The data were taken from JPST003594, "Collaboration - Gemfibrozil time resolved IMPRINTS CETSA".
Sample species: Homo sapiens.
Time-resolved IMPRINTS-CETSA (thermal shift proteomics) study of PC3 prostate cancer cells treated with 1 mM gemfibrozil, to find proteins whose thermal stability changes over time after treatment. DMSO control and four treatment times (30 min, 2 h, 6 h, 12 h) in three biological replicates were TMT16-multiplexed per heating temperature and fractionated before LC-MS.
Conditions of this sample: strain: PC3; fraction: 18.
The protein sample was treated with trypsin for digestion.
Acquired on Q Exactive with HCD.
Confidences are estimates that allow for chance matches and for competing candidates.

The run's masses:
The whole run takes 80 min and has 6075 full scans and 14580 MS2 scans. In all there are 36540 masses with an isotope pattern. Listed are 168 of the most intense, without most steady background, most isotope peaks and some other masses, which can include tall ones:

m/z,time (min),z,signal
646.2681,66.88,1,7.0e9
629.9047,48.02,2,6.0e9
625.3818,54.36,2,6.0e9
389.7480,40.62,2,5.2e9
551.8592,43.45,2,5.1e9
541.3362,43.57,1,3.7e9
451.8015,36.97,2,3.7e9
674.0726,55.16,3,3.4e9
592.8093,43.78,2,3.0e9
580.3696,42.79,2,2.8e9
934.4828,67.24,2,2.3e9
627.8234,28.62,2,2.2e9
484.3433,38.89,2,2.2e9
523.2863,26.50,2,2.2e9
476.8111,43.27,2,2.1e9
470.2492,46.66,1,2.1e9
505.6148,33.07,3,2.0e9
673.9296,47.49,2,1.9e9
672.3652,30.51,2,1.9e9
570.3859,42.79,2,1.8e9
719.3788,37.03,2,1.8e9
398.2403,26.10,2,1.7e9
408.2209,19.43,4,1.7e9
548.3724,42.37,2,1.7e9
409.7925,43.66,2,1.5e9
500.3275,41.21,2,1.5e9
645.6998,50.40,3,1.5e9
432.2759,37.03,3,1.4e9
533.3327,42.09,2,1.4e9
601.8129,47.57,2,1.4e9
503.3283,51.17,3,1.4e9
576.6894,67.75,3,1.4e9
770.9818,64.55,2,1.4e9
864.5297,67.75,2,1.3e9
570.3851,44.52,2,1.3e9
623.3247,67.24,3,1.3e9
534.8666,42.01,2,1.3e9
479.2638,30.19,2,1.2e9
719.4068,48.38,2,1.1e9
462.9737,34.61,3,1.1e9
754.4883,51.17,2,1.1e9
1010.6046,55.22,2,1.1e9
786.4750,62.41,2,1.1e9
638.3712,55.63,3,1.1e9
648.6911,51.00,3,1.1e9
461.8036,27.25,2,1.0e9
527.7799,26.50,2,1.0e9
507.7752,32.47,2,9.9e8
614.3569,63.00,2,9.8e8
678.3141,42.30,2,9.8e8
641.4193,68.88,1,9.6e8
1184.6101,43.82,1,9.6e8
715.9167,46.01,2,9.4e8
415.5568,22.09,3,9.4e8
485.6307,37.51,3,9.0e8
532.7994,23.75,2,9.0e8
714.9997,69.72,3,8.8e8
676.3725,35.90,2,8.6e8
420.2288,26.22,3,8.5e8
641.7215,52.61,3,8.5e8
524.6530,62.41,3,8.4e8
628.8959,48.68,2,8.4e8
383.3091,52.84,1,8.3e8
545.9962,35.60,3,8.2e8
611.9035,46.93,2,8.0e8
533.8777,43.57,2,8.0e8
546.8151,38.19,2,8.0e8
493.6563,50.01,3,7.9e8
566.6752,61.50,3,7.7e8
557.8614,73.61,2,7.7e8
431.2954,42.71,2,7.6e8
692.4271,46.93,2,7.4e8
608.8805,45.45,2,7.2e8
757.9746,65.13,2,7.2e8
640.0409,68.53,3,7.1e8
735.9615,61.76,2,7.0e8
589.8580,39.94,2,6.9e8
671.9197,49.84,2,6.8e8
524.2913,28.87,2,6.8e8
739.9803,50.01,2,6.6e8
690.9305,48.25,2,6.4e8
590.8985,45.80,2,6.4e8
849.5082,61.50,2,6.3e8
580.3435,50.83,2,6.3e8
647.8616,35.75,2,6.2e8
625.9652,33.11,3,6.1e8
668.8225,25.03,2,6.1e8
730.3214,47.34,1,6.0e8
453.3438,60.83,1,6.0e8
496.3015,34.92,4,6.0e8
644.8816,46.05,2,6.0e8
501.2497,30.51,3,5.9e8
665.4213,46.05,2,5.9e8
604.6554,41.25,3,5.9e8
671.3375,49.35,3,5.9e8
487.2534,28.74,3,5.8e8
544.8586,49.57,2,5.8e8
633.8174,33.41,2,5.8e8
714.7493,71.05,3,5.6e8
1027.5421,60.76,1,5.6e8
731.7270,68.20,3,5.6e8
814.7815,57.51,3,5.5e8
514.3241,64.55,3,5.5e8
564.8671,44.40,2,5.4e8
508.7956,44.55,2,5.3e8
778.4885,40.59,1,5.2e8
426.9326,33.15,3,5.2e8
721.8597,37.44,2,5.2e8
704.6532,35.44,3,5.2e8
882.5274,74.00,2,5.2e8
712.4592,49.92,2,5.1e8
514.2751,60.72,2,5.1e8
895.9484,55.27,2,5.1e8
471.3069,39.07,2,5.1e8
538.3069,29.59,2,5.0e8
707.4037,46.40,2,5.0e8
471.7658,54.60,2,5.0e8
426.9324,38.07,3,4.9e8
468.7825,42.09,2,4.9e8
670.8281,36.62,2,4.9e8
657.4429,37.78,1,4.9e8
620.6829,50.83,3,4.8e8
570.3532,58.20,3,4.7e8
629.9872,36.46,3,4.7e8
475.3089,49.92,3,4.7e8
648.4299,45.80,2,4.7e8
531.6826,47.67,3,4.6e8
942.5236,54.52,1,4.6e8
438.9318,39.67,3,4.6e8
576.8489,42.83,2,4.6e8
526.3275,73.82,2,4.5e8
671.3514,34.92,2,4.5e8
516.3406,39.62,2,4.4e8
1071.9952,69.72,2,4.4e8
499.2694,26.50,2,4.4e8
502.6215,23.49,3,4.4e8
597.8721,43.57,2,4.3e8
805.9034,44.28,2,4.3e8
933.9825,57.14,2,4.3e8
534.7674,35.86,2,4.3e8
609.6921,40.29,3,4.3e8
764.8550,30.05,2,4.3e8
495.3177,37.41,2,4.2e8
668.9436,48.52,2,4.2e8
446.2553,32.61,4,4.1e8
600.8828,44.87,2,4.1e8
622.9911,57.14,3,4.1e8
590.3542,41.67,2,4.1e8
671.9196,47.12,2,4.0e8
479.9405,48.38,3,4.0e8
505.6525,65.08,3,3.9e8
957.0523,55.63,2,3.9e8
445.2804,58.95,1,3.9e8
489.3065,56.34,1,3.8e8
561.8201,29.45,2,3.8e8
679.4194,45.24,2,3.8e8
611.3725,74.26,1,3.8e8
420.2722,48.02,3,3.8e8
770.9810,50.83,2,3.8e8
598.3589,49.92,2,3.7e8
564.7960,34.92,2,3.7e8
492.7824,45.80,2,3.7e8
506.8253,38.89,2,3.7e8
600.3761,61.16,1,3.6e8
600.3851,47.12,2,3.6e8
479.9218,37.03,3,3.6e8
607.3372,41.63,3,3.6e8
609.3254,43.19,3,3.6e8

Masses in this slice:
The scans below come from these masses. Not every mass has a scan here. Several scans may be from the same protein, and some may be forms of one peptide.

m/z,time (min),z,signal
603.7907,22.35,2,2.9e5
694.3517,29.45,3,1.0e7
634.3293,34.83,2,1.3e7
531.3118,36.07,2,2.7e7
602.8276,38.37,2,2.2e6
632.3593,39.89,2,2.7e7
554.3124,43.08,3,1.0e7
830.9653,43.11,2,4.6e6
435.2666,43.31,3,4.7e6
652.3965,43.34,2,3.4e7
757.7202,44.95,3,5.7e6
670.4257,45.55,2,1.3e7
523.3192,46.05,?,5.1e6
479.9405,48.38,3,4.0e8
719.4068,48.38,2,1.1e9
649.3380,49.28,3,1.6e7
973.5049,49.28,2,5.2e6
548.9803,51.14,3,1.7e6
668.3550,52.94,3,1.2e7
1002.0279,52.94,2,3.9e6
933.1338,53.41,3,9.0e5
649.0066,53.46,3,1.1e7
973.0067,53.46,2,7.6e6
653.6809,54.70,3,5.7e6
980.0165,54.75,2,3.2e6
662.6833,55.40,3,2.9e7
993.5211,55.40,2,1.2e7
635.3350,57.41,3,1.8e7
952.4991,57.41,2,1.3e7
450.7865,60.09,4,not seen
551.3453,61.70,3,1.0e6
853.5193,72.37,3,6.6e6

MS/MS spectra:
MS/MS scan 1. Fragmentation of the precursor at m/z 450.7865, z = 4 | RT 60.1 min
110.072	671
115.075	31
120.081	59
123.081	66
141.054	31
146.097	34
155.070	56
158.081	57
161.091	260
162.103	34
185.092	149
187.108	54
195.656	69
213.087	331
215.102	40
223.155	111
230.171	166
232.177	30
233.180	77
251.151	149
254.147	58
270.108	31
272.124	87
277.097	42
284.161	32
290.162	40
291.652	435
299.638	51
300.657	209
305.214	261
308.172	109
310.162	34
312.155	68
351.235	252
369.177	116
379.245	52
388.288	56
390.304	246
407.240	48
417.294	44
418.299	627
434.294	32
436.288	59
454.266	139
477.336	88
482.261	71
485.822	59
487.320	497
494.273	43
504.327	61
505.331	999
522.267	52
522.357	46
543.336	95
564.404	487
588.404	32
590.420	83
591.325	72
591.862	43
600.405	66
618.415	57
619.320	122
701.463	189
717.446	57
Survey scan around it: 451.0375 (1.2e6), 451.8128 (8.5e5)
Assigned peaks: 564.404 -> y2 +LK[TMTpro]; 701.463 -> y3 +H; 351.235 -> y3²⁺; 436.288 -> y5²⁺ +GL; 485.822 -> y6²⁺ +V; 543.336 -> y7²⁺ +D; 591.862 -> y8²⁺ +P; 418.299 -> b1 +[TMTpro]-I; 505.331 -> b2 +S; 618.415 -> b3 +I; 434.294 -> y1-NH3; 487.320 -> b2-H2O; 600.405 -> b3-H2O; 390.304 -> a1; 477.336 -> a2; 590.420 -> a3; 185.092 -> PD-CO internal; 187.108 -> DV-CO internal; 213.087 -> PD internal; 215.102 -> DV internal; 223.155 -> LH-CO internal; 251.151 -> LH internal; 272.124 -> DVG internal; 308.172 -> GLH internal; 312.155 -> PDV internal; 369.177 -> PDVG internal; 407.240 -> VGLH internal; 482.261 -> PDVGL internal; 619.320 -> PDVGLH internal; 110.072 -> imm H; 305.214 -> intact tag
Ranking: {"[TMTpro]-ISIPDVGLHLK[TMTpro]": "99%"}

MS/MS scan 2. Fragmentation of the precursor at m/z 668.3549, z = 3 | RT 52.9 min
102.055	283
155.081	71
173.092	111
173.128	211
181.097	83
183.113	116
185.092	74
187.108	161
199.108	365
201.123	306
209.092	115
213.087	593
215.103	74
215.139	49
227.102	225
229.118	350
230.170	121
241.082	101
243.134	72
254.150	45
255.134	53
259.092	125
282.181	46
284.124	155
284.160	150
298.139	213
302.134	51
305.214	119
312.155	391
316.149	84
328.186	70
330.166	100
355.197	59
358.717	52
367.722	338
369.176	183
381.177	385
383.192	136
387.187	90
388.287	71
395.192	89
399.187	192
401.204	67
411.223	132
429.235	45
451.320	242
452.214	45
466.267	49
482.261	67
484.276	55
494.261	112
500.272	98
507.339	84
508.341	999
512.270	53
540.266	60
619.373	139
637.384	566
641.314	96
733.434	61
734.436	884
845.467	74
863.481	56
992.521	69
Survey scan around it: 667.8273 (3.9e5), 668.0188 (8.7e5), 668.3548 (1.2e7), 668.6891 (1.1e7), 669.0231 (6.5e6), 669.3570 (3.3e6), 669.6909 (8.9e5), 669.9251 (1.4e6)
Assigned peaks: 451.320 -> y1 +K[TMTpro]; 508.341 -> y2 +G; 637.384 -> y3 +E; 734.436 -> y4 +P; 367.722 -> y4²⁺; 863.481 -> y5 +E; 992.521 -> y6 +E; 229.118 -> b2 +ID; 328.186 -> b3 +V; 429.235 -> b4 +T; 500.272 -> b5 +A; 619.373 -> y3-H2O; 358.717 -> y4-H2O²⁺; 845.467 -> y5-H2O; 411.223 -> b4-H2O; 482.261 -> b5-H2O; 201.123 -> a2; 155.081 -> TA-H2O internal; 173.092 -> TA internal; 185.092 -> PD-CO internal; 187.108 -> VS internal; 199.108 -> EP-CO internal; 209.092 -> EP-H2O internal; 213.087 -> PD internal; 215.103 -> DV internal; 215.139 -> IE-CO internal; 227.102 -> EP internal; 241.082 -> EE-H2O internal; 243.134 -> IE internal; 259.092 -> EE internal; 284.124 -> APD internal; 298.139 -> DVT-H2O internal; 302.134 -> DVS internal; 312.155 -> PDV internal; 316.149 -> DVT internal; 330.166 -> SIE internal; 383.192 -> APDV internal; 387.187 -> DVTA internal; 399.187 -> PDVS internal; 512.270 -> PDVSI internal; 641.314 -> PDVSIE internal; 102.055 -> imm E; 305.214 -> intact tag
Ranking: {"IDVTAPDVSIEEPEGK[TMTpro]": "99%"}

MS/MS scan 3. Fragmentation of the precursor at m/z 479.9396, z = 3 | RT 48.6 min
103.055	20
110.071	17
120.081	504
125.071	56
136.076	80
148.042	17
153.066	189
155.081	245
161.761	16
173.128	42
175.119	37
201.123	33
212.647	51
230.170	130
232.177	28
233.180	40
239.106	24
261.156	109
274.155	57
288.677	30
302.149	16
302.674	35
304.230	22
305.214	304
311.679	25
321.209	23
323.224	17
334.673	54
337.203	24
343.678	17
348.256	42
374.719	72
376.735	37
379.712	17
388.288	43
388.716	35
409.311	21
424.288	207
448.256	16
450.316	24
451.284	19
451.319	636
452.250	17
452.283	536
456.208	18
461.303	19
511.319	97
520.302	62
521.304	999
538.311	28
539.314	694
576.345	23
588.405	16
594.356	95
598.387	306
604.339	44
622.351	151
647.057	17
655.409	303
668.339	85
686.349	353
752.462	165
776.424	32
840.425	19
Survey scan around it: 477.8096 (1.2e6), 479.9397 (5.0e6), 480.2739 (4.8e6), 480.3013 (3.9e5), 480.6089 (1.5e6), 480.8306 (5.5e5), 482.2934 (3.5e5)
Assigned peaks: 451.319 -> y1 +K[TMTpro]; 598.387 -> y2 +F; 655.409 -> y3 +G; 752.462 -> y4 +P; 376.735 -> y4²⁺; 452.283 -> b1 +[TMTpro]-F; 539.314 -> b2 +S; 686.349 -> b3 +M[Oxidation]; 840.425 -> b5 +PG; 521.304 -> b2-H2O; 622.351 -> b3-CH4SO; 668.339 -> b3-H2O; 776.424 -> b5-CH4SO; 424.288 -> a1; 511.319 -> a2; 155.081 -> PG internal; 302.149 -> PGF internal; 120.081 -> imm F; 305.214 -> intact tag
Ranking: {"[TMTpro]-FSM[Oxidation]PGFK[TMTpro]": "99%"}

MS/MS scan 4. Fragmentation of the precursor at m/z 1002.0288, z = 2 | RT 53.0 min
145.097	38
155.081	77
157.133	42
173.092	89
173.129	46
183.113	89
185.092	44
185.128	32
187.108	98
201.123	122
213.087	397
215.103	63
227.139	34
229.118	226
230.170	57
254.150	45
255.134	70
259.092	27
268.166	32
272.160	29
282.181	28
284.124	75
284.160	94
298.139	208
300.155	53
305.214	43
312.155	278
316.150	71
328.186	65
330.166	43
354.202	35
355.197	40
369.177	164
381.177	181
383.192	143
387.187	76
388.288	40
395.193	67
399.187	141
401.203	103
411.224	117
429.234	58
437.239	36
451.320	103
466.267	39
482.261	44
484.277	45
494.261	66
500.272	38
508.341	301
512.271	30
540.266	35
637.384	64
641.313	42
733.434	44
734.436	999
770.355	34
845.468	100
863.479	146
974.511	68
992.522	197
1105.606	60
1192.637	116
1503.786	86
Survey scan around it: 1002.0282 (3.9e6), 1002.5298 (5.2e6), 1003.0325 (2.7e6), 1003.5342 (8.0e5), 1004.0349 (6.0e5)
Same neutral mass as scan 2, in a different charge state and at about the same time. Shared peaks include scan 2's b4, b5, y1, y2, y3, y4, y5 and y6.
Assigned peaks: 451.320 -> y1 +K[TMTpro]; 508.341 -> y2 +G; 637.384 -> y3 +E; 734.436 -> y4 +P; 863.479 -> y5 +E; 992.522 -> y6 +E; 1105.606 -> y7 +I; 1192.637 -> y8 +S; 1503.786 -> y11 +PDV; 229.118 -> b2 +ID; 328.186 -> b3 +V; 429.234 -> b4 +T; 500.272 -> b5 +A; 845.468 -> y5-H2O; 974.511 -> y6-H2O; 411.224 -> b4-H2O; 482.261 -> b5-H2O; 201.123 -> a2; 145.097 -> TA-CO internal; 155.081 -> TA-H2O internal; 173.092 -> TA internal; 185.092 -> PD-CO internal; 187.108 -> VS internal; 213.087 -> PD internal; 215.103 -> DV internal; 254.150 -> VTA-H2O internal; 259.092 -> EE internal; 272.160 -> VTA internal; 284.124 -> APD internal; 298.139 -> DVT-H2O internal; 312.155 -> PDV internal; 316.150 -> DVT internal; 330.166 -> SIE internal; 383.192 -> APDV internal; 387.187 -> DVTA internal; 399.187 -> PDVS internal; 512.271 -> PDVSI internal; 641.313 -> PDVSIE internal; 305.214 -> intact tag
Ranking: {"IDVTAPDVSIEEPEGK[TMTpro]": "99%"}

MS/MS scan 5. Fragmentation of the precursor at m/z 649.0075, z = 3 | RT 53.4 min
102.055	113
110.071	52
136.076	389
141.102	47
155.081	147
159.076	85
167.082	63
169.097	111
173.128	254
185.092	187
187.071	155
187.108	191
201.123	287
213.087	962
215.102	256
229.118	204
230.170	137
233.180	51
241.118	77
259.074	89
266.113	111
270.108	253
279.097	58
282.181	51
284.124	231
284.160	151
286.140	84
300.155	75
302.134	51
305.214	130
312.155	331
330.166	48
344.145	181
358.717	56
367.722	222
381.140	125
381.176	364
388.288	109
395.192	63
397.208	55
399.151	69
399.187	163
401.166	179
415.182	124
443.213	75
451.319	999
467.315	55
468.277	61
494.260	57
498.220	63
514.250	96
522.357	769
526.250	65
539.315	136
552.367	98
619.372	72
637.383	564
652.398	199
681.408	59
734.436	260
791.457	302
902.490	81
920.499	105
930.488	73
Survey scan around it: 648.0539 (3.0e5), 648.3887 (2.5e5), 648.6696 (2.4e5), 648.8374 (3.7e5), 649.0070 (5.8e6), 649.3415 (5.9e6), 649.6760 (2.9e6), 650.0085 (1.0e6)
Assigned peaks: 451.319 -> y1 +K[TMTpro]; 522.357 -> y2 +A; 637.383 -> y3 +D; 734.436 -> y4 +P; 367.722 -> y4²⁺; 791.457 -> y5 +G; 920.499 -> y6 +E; 215.102 -> b2 +VD; 443.213 -> b4 +ID; 514.250 -> b5 +A; 619.372 -> y3-H2O; 358.717 -> y4-H2O²⁺; 902.490 -> y6-H2O; 187.108 -> a2; 270.108 -> GPD internal; 284.124 -> DAP internal; 300.155 -> IDA internal; 302.134 -> DVS internal; 312.155 -> PDV internal; 330.166 -> SIE internal; 344.145 -> DID internal; 397.208 -> IDAP internal; 399.151 -> DAPD internal; 399.187 -> PDVS internal; 415.182 -> DIDA internal; 102.055 -> imm E; 305.214 -> intact tag
Ranking: {"VDIDAPDVSIEGPDAK[TMTpro]": "99%"}

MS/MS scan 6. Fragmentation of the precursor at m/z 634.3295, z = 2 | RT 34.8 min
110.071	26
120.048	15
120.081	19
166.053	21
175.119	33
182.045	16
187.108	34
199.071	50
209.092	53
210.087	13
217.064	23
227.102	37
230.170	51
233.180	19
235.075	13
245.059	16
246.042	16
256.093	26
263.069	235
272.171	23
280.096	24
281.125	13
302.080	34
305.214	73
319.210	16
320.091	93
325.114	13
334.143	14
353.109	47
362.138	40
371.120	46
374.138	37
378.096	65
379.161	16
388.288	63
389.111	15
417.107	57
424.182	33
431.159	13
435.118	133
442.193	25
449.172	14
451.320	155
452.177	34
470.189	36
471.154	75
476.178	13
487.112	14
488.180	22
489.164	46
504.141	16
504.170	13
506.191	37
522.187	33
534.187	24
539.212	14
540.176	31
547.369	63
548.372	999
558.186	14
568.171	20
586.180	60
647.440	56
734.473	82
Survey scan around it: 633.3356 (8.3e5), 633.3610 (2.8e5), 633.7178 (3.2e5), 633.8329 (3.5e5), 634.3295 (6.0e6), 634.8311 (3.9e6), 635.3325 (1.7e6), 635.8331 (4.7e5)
Assigned peaks: 451.320 -> y1 +K[TMTpro]; 548.372 -> y2 +P; 647.440 -> y3 +V; 734.473 -> y4 +S; 320.091 -> b3 +GDM[Oxidation]; 435.118 -> b4 +D; 534.187 -> b5 +V; 256.093 -> b3-CH4SO; 302.080 -> b3-H2O; 371.120 -> b4-CH4SO; 417.107 -> b4-H2O; 470.189 -> b5-CH4SO; 506.191 -> a5; 187.108 -> VS internal; 235.075 -> DM[Oxidation]-CO internal; 263.069 -> DM[Oxidation] internal; 362.138 -> M[Oxidation]DV internal; 378.096 -> DM[Oxidation]D internal; 449.172 -> M[Oxidation]DVS internal; 305.214 -> intact tag
Ranking: {"GDM[Oxidation]DVSVPK[TMTpro]": "99%"}

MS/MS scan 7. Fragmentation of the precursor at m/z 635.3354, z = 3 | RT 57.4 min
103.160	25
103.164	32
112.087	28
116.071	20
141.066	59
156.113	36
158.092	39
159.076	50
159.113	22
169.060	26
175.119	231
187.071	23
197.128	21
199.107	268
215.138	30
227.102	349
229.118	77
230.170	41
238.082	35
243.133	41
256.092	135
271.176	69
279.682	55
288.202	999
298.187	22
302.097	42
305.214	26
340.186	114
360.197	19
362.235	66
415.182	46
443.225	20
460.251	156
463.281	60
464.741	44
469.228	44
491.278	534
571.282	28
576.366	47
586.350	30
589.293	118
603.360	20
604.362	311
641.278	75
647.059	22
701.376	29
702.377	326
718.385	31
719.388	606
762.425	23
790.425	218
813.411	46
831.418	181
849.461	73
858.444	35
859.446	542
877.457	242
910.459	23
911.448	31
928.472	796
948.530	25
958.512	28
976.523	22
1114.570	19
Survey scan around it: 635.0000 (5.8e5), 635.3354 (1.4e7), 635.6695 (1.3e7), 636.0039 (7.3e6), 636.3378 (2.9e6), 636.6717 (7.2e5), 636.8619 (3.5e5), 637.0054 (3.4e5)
Assigned peaks: 175.119 -> y1 +R; 288.202 -> y2 +L; 460.251 -> y4 +GD; 589.293 -> y5 +E; 702.377 -> y6 +L; 831.418 -> y7 +E; 928.472 -> y8 +P; 464.741 -> y8²⁺; 1114.570 -> y10 +SV; 362.235 -> b1 +[TMTpro]-G; 491.278 -> b2 +E; 604.362 -> b3 +I; 719.388 -> b4 +D; 790.425 -> b5 +A; 877.457 -> b6 +S; 976.523 -> b7 +V; 158.092 -> y1-NH3; 271.176 -> y2-NH3; 443.225 -> y4-NH3; 571.282 -> y5-H2O; 813.411 -> y7-H2O; 910.459 -> y8-H2O; 911.448 -> y8-NH3; 586.350 -> b3-H2O; 701.376 -> b4-H2O; 859.446 -> b6-H2O; 958.512 -> b7-H2O; 463.281 -> a2; 576.366 -> a3; 762.425 -> a5; 849.461 -> a6; 948.530 -> a7; 141.066 -> AS-H2O internal; 159.076 -> AS internal; 187.071 -> DA internal; 197.128 -> VP internal; 199.107 -> PE-CO internal; 215.138 -> EI-CO internal; 227.102 -> PE internal; 229.118 -> ID internal; 243.133 -> EI internal; 302.097 -> EGD internal; 340.186 -> PEL internal; 415.182 -> LEGD internal; 469.228 -> PELE internal; 641.278 -> PELEGD internal; 112.087 -> imm R-NH3; 305.214 -> intact tag
Ranking: {"[TMTpro]-GEIDASVPELEGDLR": "99%"}

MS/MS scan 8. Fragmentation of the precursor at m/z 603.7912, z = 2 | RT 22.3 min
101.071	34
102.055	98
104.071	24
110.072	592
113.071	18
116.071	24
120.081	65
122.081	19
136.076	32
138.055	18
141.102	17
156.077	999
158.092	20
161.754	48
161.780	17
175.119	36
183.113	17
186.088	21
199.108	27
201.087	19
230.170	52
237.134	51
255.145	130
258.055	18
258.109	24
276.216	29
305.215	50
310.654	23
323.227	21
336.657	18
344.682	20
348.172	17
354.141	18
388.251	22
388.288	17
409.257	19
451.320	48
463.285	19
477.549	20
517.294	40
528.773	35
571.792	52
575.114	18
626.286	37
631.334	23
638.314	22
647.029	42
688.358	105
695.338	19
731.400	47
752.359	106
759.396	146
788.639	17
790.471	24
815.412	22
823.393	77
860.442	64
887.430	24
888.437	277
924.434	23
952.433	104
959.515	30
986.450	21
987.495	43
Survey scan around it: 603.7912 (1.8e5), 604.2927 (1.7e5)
Assigned peaks: 156.077 -> y1 +H; 255.145 -> y2 +V; 626.286 -> y7; 638.314 -> b3 +[TMTpro]-M[Oxidation]EG; 695.338 -> b4 +G; 752.359 -> b5 +G; 823.393 -> b6 +A; 952.433 -> b7 +E; 237.134 -> y2-H2O; 517.294 -> b2-CH4SO; 631.334 -> b4-CH4SO; 688.358 -> b5-CH4SO; 759.396 -> b6-CH4SO; 888.437 -> b7-CH4SO; 571.792 -> p-CH4SO²⁺; 186.088 -> GGA internal; 201.087 -> AE internal; 258.109 -> GAE internal; 102.055 -> imm E; 110.072 -> imm H; 305.215 -> intact tag
Ranking: {"[TMTpro]-M[Oxidation]EGGGAEVH": "99%"}

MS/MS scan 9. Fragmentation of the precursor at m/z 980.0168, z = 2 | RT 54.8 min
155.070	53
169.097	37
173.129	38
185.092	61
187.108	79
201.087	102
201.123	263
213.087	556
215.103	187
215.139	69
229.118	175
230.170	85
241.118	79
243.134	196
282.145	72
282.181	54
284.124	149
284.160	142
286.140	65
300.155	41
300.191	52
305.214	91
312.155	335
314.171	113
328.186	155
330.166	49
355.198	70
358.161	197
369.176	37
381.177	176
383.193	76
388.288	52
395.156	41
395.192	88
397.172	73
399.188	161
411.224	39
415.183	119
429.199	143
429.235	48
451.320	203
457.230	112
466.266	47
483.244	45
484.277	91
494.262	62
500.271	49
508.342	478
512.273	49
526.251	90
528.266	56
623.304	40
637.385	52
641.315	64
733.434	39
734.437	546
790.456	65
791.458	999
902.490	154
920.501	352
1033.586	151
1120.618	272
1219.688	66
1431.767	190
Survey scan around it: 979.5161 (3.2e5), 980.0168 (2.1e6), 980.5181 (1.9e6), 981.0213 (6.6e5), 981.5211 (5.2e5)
Assigned peaks: 451.320 -> y1 +K[TMTpro]; 508.342 -> y2 +G; 637.385 -> y3 +E; 734.437 -> y4 +P; 791.458 -> y5 +G; 920.501 -> y6 +E; 1033.586 -> y7 +L; 1120.618 -> y8 +S; 1219.688 -> y9 +V; 1431.767 -> y11 +PD; 215.103 -> b2 +VD; 328.186 -> b3 +I; 457.230 -> b4 +E; 528.266 -> b5 +A; 902.490 -> y6-H2O; 187.108 -> a2; 300.191 -> a3; 429.235 -> a4; 500.271 -> a5; 169.097 -> AP internal; 173.129 -> SL-CO internal; 185.092 -> PD-CO internal; 201.087 -> EA internal; 201.123 -> SL internal; 213.087 -> PD internal; 215.139 -> IE-CO internal; 229.118 -> DI internal; 243.134 -> IE internal; 282.145 -> LEG-H2O internal; 284.124 -> APD internal; 300.155 -> LEG internal; 312.155 -> PDV internal; 314.171 -> IEA internal; 330.166 -> SLE internal; 358.161 -> DIE internal; 383.193 -> APDV internal; 399.188 -> PDVS internal; 411.224 -> IEAP internal; 429.199 -> DIEA internal; 512.273 -> PDVSL internal; 641.315 -> PDVSLE internal; 305.214 -> intact tag
Ranking: {"VDIEAPDVSLEGPEGK[TMTpro]": "99%"}

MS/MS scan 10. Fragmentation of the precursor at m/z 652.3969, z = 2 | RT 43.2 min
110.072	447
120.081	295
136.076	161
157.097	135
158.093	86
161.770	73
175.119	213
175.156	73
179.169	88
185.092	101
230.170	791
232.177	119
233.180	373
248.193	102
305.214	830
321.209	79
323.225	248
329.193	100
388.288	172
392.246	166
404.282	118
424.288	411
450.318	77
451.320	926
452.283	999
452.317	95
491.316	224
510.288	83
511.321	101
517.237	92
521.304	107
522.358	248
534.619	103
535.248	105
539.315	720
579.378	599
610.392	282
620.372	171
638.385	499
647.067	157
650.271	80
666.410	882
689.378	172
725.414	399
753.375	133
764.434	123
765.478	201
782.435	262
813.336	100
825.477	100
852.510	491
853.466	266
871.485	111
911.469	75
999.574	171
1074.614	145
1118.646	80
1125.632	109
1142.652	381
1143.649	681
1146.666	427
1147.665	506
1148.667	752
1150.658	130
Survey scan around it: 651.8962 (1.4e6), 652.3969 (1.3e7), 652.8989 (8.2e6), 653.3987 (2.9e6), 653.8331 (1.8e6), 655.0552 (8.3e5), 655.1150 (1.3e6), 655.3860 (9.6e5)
Assigned peaks: 451.320 -> y1 +K[TMTpro]; 522.358 -> y2 +A; 579.378 -> y3 +G; 666.410 -> y4 +S; 765.478 -> y5 +V; 852.510 -> y6 +S; 452.283 -> b1 +[TMTpro]-F; 539.315 -> b2 +S; 638.385 -> b3 +V; 725.414 -> b4 +S; 782.435 -> b5 +G; 853.466 -> b6 +A; 521.304 -> b2-H2O; 620.372 -> b3-H2O; 424.288 -> a1; 511.321 -> a2; 610.392 -> a3; 825.477 -> a6; 120.081 -> imm F; 305.214 -> intact tag
Ranking: {"[TMTpro]-FSVSGAK[TMTpro]": "99%"}

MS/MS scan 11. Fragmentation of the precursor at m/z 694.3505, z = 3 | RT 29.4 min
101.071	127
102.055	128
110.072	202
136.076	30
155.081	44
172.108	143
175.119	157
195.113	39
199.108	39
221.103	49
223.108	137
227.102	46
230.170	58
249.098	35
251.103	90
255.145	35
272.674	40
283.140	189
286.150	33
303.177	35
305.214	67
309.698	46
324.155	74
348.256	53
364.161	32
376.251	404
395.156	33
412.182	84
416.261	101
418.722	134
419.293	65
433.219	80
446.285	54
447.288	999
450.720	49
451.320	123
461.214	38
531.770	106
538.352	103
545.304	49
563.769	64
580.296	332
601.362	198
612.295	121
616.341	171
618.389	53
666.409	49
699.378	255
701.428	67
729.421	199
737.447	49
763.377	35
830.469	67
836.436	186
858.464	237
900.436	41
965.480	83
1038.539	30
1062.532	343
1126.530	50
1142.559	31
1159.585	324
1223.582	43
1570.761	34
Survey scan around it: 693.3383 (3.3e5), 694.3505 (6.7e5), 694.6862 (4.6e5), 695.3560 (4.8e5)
Assigned peaks: 175.119 -> y1 +R; 303.177 -> y2 +Q; 416.261 -> y3 +L; 545.304 -> y4 +E; 616.341 -> y5 +A; 763.377 -> y6 +M[Oxidation]; 900.436 -> y7 +H; 450.720 -> y7²⁺; 1126.530 -> y9 +PE; 563.769 -> y9²⁺; 1223.582 -> y10 +P; 612.295 -> y10²⁺; 376.251 -> b1 +[TMTpro]-A; 447.288 -> b2 +A; 601.362 -> b4 +PG; 729.421 -> b5 +Q; 858.464 -> b6 +E; 286.150 -> y2-NH3; 699.378 -> y6-CH4SO; 836.436 -> y7-CH4SO; 418.722 -> y7-CH4SO²⁺; 965.480 -> y8-CH4SO; 1062.532 -> y9-CH4SO; 531.770 -> y9-CH4SO²⁺; 1159.585 -> y10-CH4SO; 580.296 -> y10-CH4SO²⁺; 1570.761 -> y14-CH4SO; 348.256 -> a1; 419.293 -> a2; 701.428 -> a5; 830.469 -> a6; 155.081 -> PG internal; 195.113 -> PP internal; 199.108 -> EP-CO internal; 227.102 -> EP internal; 283.140 -> PGQ internal; 324.155 -> EPP internal; 364.161 -> PEH internal; 412.182 -> PGQE internal; 461.214 -> PPEH internal; 101.071 -> imm Q; 102.055 -> imm E; 110.072 -> imm H; 305.214 -> intact tag
Ranking: {"[TMTpro]-AAPGQEPPEHM[Oxidation]AELQR": "99%"}

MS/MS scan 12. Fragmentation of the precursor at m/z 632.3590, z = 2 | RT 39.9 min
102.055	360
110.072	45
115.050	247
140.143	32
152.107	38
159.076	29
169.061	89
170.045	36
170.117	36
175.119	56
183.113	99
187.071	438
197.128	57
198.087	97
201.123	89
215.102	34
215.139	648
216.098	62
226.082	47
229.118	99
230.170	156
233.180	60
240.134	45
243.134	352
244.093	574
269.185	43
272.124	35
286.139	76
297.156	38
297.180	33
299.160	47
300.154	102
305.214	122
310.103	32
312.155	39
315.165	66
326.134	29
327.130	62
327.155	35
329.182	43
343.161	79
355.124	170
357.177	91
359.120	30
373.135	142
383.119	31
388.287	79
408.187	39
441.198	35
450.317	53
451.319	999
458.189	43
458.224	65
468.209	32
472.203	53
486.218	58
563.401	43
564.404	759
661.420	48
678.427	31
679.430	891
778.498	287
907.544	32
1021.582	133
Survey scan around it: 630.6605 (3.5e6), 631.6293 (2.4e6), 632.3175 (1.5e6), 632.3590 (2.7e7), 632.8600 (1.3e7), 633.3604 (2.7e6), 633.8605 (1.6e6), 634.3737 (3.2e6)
Assigned peaks: 451.319 -> y1 +K[TMTpro]; 564.404 -> y2 +L; 679.430 -> y3 +D; 778.498 -> y4 +V; 907.544 -> y5 +E; 1021.582 -> y7 +GG; 243.134 -> b2 +LE; 300.154 -> b3 +G; 357.177 -> b4 +G; 486.218 -> b5 +E; 661.420 -> y3-H2O; 468.209 -> b5-H2O; 215.139 -> a2; 329.182 -> a4; 458.224 -> a5; 115.050 -> GG internal; 159.076 -> EG-CO internal; 169.061 -> EG-H2O internal; 187.071 -> EG internal; 201.123 -> EV-CO internal; 215.102 -> VD internal; 226.082 -> EGG-H2O internal; 229.118 -> EV internal; 244.093 -> EGG internal; 286.139 -> GEV internal; 343.161 -> GGEV internal; 373.135 -> EGGE internal; 102.055 -> imm E; 305.214 -> intact tag
Ranking: {"LEGGEVDLK[TMTpro]": "99%"}

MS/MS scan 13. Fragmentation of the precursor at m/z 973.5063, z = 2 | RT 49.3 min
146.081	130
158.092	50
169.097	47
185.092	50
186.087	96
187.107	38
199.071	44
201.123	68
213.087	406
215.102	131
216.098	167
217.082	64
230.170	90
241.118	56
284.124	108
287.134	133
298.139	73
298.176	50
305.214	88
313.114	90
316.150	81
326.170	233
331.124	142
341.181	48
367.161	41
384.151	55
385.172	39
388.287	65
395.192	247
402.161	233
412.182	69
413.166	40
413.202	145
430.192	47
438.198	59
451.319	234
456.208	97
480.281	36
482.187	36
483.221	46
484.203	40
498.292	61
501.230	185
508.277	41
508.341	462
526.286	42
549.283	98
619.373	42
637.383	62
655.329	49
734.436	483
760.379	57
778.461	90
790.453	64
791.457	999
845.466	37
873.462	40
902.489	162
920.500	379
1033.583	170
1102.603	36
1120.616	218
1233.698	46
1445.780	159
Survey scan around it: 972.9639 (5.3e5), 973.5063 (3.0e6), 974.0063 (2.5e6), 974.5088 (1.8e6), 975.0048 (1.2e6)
Assigned peaks: 451.319 -> y1 +K[TMTpro]; 508.341 -> y2 +G; 637.383 -> y3 +E; 734.436 -> y4 +P; 791.457 -> y5 +G; 920.500 -> y6 +E; 1033.583 -> y7 +L; 1120.616 -> y8 +S; 1233.698 -> y9 +L; 1445.780 -> y11 +PD; 215.102 -> b2 +VD; 316.150 -> b3 +T; 430.192 -> b4 +N; 501.230 -> b5 +A; 619.373 -> y3-H2O; 902.489 -> y6-H2O; 1102.603 -> y8-H2O; 298.139 -> b3-H2O; 412.182 -> b4-H2O; 413.166 -> b4-NH3; 483.221 -> b5-H2O; 484.203 -> b5-NH3; 187.107 -> a2; 158.092 -> NA-CO internal; 169.097 -> AP internal; 185.092 -> PD-CO internal; 186.087 -> NA internal; 199.071 -> DT-H2O internal; 201.123 -> LS internal; 213.087 -> PD internal; 216.098 -> TN internal; 217.082 -> DT internal; 284.124 -> APD internal; 287.134 -> TNA internal; 313.114 -> DTN-H2O internal; 326.170 -> PDL internal; 331.124 -> DTN internal; 402.161 -> DTNA internal; 413.202 -> PDLS internal; 526.286 -> PDLSL internal; 655.329 -> PDLSLE internal; 305.214 -> intact tag
Ranking: {"VDTNAPDLSLEGPEGK[TMTpro]": "99%"}

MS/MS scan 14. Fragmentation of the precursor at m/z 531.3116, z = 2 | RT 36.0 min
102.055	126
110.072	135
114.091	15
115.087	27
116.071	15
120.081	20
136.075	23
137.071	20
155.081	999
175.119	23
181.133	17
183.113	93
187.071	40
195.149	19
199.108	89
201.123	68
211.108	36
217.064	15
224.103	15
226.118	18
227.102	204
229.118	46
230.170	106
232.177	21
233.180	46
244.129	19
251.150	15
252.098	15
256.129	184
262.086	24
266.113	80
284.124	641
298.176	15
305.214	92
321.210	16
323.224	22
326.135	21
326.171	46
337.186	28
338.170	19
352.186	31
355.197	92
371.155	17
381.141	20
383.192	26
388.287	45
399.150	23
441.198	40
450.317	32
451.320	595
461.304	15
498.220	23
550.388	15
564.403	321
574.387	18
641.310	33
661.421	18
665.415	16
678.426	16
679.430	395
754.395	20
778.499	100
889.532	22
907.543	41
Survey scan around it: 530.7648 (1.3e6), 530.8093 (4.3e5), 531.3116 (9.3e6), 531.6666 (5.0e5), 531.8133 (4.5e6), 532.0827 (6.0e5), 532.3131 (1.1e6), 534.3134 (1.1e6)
Assigned peaks: 451.320 -> y1 +K[TMTpro]; 564.403 -> y2 +I; 679.430 -> y3 +D; 778.499 -> y4 +V; 907.543 -> y5 +E; 155.081 -> b2 +GP; 284.124 -> b3 +E; 383.192 -> b4 +V; 498.220 -> b5 +D; 661.421 -> y3-H2O; 889.532 -> y5-H2O; 137.071 -> b2-H2O; 266.113 -> b3-H2O; 256.129 -> a3; 355.197 -> a4; 199.108 -> PE-CO internal; 201.123 -> EV-CO internal; 211.108 -> EV-H2O internal; 227.102 -> PE internal; 229.118 -> EV internal; 326.171 -> PEV internal; 441.198 -> PEVD internal; 102.055 -> imm E; 305.214 -> intact tag
Ranking: {"GPEVDIK[TMTpro]": "50%", "GPEVDLK[TMTpro]": "50%"}

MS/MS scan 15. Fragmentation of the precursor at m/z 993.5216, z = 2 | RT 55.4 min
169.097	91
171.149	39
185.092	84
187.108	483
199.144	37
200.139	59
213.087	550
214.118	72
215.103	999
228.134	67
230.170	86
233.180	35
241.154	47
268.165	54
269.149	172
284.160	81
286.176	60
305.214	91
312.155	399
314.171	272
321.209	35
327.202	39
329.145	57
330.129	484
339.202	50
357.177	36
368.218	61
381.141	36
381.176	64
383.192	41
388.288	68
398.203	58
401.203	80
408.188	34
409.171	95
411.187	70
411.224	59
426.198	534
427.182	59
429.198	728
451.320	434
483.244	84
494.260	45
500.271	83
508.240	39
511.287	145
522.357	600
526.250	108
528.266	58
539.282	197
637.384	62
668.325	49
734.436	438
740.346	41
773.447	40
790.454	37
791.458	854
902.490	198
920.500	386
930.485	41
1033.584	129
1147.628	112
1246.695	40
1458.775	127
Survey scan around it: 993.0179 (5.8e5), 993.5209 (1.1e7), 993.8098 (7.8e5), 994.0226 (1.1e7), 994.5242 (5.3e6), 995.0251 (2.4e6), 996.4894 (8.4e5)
Assigned peaks: 451.320 -> y1 +K[TMTpro]; 522.357 -> y2 +A; 637.384 -> y3 +D; 734.436 -> y4 +P; 791.458 -> y5 +G; 920.500 -> y6 +E; 1033.584 -> y7 +I; 1147.628 -> y8 +N; 1246.695 -> y9 +V; 1458.775 -> y11 +PD; 215.103 -> b2 +VD; 314.171 -> b3 +V; 429.198 -> b4 +D; 528.266 -> b5 +V; 740.346 -> b7 +PD; 773.447 -> y5-H2O; 902.490 -> y6-H2O; 411.187 -> b4-H2O; 187.108 -> a2; 286.176 -> a3; 401.203 -> a4; 500.271 -> a5; 185.092 -> PD-CO internal; 200.139 -> NI-CO internal; 213.087 -> PD internal; 214.118 -> VN internal; 228.134 -> NI internal; 312.155 -> DVP internal; 327.202 -> VNI internal; 329.145 -> DVN internal; 330.129 -> DVD internal; 357.177 -> NIE internal; 411.224 -> VDVP internal; 426.198 -> PDVN internal; 427.182 -> DVPD internal; 539.282 -> PDVNI internal; 668.325 -> PDVNIE internal; 305.214 -> intact tag
Ranking: {"VDVDVPDVNIEGPDAK[TMTpro]": "99%"}

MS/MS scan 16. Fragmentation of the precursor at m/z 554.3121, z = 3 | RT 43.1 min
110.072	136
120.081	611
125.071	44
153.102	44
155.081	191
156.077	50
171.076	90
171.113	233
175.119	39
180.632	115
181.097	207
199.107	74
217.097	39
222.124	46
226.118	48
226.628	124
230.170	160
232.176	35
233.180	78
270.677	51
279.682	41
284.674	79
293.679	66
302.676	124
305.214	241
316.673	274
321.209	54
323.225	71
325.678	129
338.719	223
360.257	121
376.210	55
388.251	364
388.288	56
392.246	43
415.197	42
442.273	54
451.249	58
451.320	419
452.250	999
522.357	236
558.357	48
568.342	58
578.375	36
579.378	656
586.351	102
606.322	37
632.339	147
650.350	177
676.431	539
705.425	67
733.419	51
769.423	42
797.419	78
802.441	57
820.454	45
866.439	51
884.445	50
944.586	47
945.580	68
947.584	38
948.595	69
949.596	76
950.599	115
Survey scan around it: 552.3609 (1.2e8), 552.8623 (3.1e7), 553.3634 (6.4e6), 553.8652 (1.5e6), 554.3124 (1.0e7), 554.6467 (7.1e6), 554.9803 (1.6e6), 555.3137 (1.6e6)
Assigned peaks: 451.320 -> y1 +K[TMTpro]; 522.357 -> y2 +A; 579.378 -> y3 +G; 676.431 -> y4 +P; 338.719 -> y4²⁺; 452.250 -> b1 +[TMTpro]-M[Oxidation]; 650.350 -> b3 +PT; 797.419 -> b4 +F; 884.445 -> b5 +S; 586.351 -> b3-CH4SO; 632.339 -> b3-H2O; 733.419 -> b4-CH4SO; 820.454 -> b5-CH4SO; 866.439 -> b5-H2O; 769.423 -> a4; 155.081 -> PG internal; 171.113 -> PT-CO internal; 181.097 -> PT-H2O internal; 199.107 -> PT internal; 226.118 -> PGA internal; 120.081 -> imm F; 305.214 -> intact tag
Ranking: {"[TMTpro]-M[Oxidation]PTFSTPGAK[TMTpro]": "99%"}

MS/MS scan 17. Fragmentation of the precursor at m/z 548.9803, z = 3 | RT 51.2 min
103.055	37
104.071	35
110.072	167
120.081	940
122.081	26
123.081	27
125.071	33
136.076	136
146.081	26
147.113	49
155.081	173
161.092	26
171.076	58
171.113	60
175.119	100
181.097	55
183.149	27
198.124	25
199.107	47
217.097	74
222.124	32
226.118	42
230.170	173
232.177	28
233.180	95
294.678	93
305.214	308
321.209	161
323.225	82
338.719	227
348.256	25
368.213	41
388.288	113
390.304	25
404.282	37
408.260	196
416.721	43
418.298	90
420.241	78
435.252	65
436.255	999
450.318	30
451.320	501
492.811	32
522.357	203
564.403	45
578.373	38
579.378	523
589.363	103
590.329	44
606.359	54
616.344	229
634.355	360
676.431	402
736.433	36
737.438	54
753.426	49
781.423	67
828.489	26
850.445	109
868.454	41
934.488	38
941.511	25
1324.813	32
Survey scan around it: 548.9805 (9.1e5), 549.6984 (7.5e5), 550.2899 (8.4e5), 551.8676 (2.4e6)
Relative to scan 16, this peptide measures about 16.00 Da lighter. Shared peaks include scan 16's y1, y2, y3, y4 and y4²⁺. Shifted by that mass: that scan's b1 to 436.255, b3 to 634.355, b4 to 781.423, b5 to 868.454.
Assigned peaks: 451.320 -> y1 +K[TMTpro]; 522.357 -> y2 +A; 579.378 -> y3 +G; 676.431 -> y4 +P; 338.719 -> y4²⁺; 436.255 -> b1 +[TMTpro]-M; 634.355 -> b3 +PT; 781.423 -> b4 +F; 868.454 -> b5 +S; 616.344 -> b3-H2O; 850.445 -> b5-H2O; 408.260 -> a1; 606.359 -> a3; 753.426 -> a4; 155.081 -> PG internal; 171.113 -> PT-CO internal; 181.097 -> PT-H2O internal; 199.107 -> PT internal; 226.118 -> PGA internal; 120.081 -> imm F; 305.214 -> intact tag
Ranking: {"[TMTpro]-MPTFSTPGAK[TMTpro]": "99%"}

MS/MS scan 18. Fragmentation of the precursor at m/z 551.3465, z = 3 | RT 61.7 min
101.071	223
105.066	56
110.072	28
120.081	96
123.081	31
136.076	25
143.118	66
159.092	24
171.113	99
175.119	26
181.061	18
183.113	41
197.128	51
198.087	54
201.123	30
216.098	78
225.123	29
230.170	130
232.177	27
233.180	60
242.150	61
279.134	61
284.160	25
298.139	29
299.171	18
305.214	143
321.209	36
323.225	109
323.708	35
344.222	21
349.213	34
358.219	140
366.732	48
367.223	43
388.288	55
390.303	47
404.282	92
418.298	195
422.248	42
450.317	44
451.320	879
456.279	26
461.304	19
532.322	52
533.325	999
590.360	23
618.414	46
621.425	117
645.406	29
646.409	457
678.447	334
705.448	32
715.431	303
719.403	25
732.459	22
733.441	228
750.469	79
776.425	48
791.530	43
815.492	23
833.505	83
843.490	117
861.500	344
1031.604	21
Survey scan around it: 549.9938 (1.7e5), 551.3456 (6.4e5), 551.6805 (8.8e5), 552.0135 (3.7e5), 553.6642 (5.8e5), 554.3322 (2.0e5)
Assigned peaks: 451.320 -> y1 +K[TMTpro]; 621.425 -> y3 +AV; 678.447 -> y4 +G; 791.530 -> y5 +L; 418.298 -> b1 +[TMTpro]-L; 533.325 -> b2 +D; 646.409 -> b3 +L; 733.441 -> b4 +S; 861.500 -> b5 +Q; 1031.604 -> b7 +LG; 715.431 -> b4-H2O; 843.490 -> b5-H2O; 390.303 -> a1; 618.414 -> a3; 705.448 -> a4; 833.505 -> a5; 143.118 -> LG-CO internal; 171.113 -> LG internal; 183.113 -> LS-H2O internal; 198.087 -> SQ-H2O internal; 201.123 -> LS internal; 216.098 -> SQ internal; 242.150 -> QL internal; 299.171 -> QLG internal; 101.071 -> imm Q; 305.214 -> intact tag
Ranking: {"[TMTpro]-LDLSQLGAVK[TMTpro]": "99%"}

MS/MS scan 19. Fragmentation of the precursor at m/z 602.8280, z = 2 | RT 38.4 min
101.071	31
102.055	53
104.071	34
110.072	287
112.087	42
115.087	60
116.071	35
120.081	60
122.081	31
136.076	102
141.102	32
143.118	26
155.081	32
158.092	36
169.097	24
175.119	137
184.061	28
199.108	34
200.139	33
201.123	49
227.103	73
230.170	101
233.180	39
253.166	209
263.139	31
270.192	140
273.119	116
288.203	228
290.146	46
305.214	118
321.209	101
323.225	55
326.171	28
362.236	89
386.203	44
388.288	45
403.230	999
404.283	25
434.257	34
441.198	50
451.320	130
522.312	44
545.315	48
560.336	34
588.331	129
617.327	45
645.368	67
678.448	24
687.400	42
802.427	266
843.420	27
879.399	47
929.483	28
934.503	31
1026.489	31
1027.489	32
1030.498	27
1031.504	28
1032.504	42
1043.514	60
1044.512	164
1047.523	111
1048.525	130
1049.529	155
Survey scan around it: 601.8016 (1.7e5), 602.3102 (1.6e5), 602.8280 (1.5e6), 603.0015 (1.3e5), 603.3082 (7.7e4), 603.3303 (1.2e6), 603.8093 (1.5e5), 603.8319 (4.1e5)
Assigned peaks: 290.146 -> y2 +RD; 403.230 -> y3 +I; 617.327 -> y5 +VD; 843.420 -> y7 +PE; 362.236 -> b1 +[TMTpro]-G; 588.331 -> b3 +PE; 687.400 -> b4 +V; 802.427 -> b5 +D; 273.119 -> y2-NH3; 386.203 -> y3-NH3; 560.336 -> a3; 326.171 -> PEV internal; 441.198 -> PEVD internal; 102.055 -> imm E; 112.087 -> imm R-NH3; 305.214 -> intact tag
Ranking: {"[TMTpro]-GPEVDIRD": "95%"}

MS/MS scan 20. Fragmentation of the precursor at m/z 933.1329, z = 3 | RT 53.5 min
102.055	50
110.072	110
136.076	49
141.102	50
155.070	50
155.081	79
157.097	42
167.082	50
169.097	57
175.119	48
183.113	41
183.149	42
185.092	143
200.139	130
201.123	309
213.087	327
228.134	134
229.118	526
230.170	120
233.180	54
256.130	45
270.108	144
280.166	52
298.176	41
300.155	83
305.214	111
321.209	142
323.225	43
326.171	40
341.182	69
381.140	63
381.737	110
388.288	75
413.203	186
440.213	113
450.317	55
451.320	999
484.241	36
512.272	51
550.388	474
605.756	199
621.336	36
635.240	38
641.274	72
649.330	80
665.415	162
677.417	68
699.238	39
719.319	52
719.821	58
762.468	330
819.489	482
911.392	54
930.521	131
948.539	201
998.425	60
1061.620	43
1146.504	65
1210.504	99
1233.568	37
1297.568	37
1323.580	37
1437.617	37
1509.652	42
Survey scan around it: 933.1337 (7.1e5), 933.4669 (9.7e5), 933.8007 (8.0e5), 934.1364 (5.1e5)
Assigned peaks: 451.320 -> y1 +K[TMTpro]; 550.388 -> y2 +V; 665.415 -> y3 +D; 762.468 -> y4 +P; 381.737 -> y4²⁺; 819.489 -> y5 +G; 948.539 -> y6 +E; 1061.620 -> y7 +I; 229.118 -> b2 +VE; 300.155 -> b3 +A; 484.241 -> b5 +PS; 1297.568 -> b12; 1509.652 -> b14 +PD; 930.521 -> y6-H2O; 1233.568 -> b12-CH4SO; 201.123 -> a2; 141.102 -> AP-CO internal; 155.081 -> GP internal; 157.097 -> PS-CO internal; 167.082 -> PS-H2O internal; 169.097 -> AP internal; 185.092 -> PS internal; 200.139 -> IN-CO internal; 213.087 -> PD internal; 228.134 -> IN internal; 256.130 -> APS internal; 270.108 -> GPD internal; 280.166 -> PSL-H2O internal; 298.176 -> PSL internal; 326.171 -> PDI internal; 413.203 -> PSLD internal; 440.213 -> PDIN internal; 512.272 -> PSLDV internal; 649.330 -> PSLDVH internal; 102.055 -> imm E; 110.072 -> imm H; 305.214 -> intact tag
Ranking: {"VEAPSLDVHM[Oxidation]DSPDINIEGPDVK[TMTpro]": "98%"}

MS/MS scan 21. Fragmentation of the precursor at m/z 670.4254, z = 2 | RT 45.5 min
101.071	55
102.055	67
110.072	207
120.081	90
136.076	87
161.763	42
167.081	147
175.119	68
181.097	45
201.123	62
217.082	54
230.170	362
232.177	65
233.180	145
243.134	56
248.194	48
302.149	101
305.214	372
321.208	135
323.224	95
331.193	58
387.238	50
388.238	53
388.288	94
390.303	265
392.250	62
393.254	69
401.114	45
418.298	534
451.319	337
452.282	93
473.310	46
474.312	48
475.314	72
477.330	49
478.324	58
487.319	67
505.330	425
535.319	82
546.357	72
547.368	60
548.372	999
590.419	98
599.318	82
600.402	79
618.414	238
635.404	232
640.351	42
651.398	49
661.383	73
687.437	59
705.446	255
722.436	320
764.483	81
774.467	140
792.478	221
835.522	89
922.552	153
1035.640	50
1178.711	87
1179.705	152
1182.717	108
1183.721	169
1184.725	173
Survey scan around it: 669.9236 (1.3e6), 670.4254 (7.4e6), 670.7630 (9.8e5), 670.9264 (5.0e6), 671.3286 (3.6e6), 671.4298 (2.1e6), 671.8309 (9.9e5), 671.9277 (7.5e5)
Assigned peaks: 451.319 -> y1 +K[TMTpro]; 548.372 -> y2 +P; 635.404 -> y3 +S; 722.436 -> y4 +S; 835.522 -> y5 +I; 922.552 -> y6 +S; 418.298 -> b1 +[TMTpro]-L; 505.330 -> b2 +S; 618.414 -> b3 +I; 705.446 -> b4 +S; 792.478 -> b5 +S; 487.319 -> b2-H2O; 600.402 -> b3-H2O; 687.437 -> b4-H2O; 774.467 -> b5-H2O; 390.303 -> a1; 477.330 -> a2; 590.419 -> a3; 764.483 -> a5; 201.123 -> SI internal; 305.214 -> intact tag
Ranking: {"[TMTpro]-LSISSPK[TMTpro]": "99%"}

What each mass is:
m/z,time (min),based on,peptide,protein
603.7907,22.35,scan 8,[TMTpro]-M[Oxidation]EGGGAEVH,AHNAK
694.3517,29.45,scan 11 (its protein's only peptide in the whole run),[TMTpro]-AAPGQEPPEHM[Oxidation]AELQR,QSOX1 (rests on one peptide)
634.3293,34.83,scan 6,GDM[Oxidation]DVSVPK[TMTpro],AHNAK
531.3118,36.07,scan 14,GPEVDIK[TMTpro] (I or L uncertain),AHNAK
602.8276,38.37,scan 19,[TMTpro]-GPEVDIRD,AHNAK
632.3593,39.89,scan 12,LEGGEVDLK[TMTpro],AHNAK
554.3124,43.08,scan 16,[TMTpro]-M[Oxidation]PTFSTPGAK[TMTpro],AHNAK
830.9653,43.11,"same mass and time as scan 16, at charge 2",[TMTpro]-M[Oxidation]PTFSTPGAK[TMTpro],AHNAK
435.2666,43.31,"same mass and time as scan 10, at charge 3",[TMTpro]-FSVSGAK[TMTpro],AHNAK
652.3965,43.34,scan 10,[TMTpro]-FSVSGAK[TMTpro],AHNAK
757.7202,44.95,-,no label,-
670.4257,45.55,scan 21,[TMTpro]-LSISSPK[TMTpro],AHNAK
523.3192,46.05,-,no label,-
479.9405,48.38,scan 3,[TMTpro]-FSM[Oxidation]PGFK[TMTpro],AHNAK
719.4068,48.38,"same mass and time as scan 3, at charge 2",[TMTpro]-FSM[Oxidation]PGFK[TMTpro],AHNAK
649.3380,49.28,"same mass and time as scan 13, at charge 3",VDTNAPDLSLEGPEGK[TMTpro],AHNAK
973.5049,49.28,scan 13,VDTNAPDLSLEGPEGK[TMTpro],AHNAK
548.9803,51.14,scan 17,[TMTpro]-MPTFSTPGAK[TMTpro],AHNAK
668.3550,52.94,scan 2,IDVTAPDVSIEEPEGK[TMTpro],AHNAK
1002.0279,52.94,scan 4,IDVTAPDVSIEEPEGK[TMTpro],AHNAK
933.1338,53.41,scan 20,VEAPSLDVHM[Oxidation]DSPDINIEGPDVK[TMTpro],AHNAK
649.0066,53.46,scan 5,VDIDAPDVSIEGPDAK[TMTpro],AHNAK
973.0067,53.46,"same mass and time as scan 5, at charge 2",VDIDAPDVSIEGPDAK[TMTpro],AHNAK
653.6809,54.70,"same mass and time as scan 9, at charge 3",VDIEAPDVSLEGPEGK[TMTpro],AHNAK
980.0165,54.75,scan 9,VDIEAPDVSLEGPEGK[TMTpro],AHNAK
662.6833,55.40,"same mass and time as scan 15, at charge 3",VDVDVPDVNIEGPDAK[TMTpro],AHNAK
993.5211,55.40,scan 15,VDVDVPDVNIEGPDAK[TMTpro],AHNAK
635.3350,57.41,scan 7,[TMTpro]-GEIDASVPELEGDLR,AHNAK
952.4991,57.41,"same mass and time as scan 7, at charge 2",[TMTpro]-GEIDASVPELEGDLR,AHNAK
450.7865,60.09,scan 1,[TMTpro]-ISIPDVGLHLK[TMTpro],AHNAK
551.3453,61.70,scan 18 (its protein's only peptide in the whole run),[TMTpro]-LDLSQLGAVK[TMTpro],TECPR2 (rests on one peptide)
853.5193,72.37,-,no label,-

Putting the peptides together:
- Scans 1, 2, 3, 4, 5, 6, 7, 8, 9, 10, 12, 13, 14, 15, 16, 17, 19, 20 and 21: 17 peptides of Neuroblast differentiation-associated protein AHNAK (AHNAK, Q09666). These scans cover residues 439-445, 633-642, 785-800, 885-891, 1034-1049, 1162-1177, 1451-1461, 1669-1677, 1797-1811, 2610-2616, 3186-3201, 3408-3414, 4352-4367, 4624-4631, 4937-4945, 4949-4971 and 5248-5256 of its 5890 residues.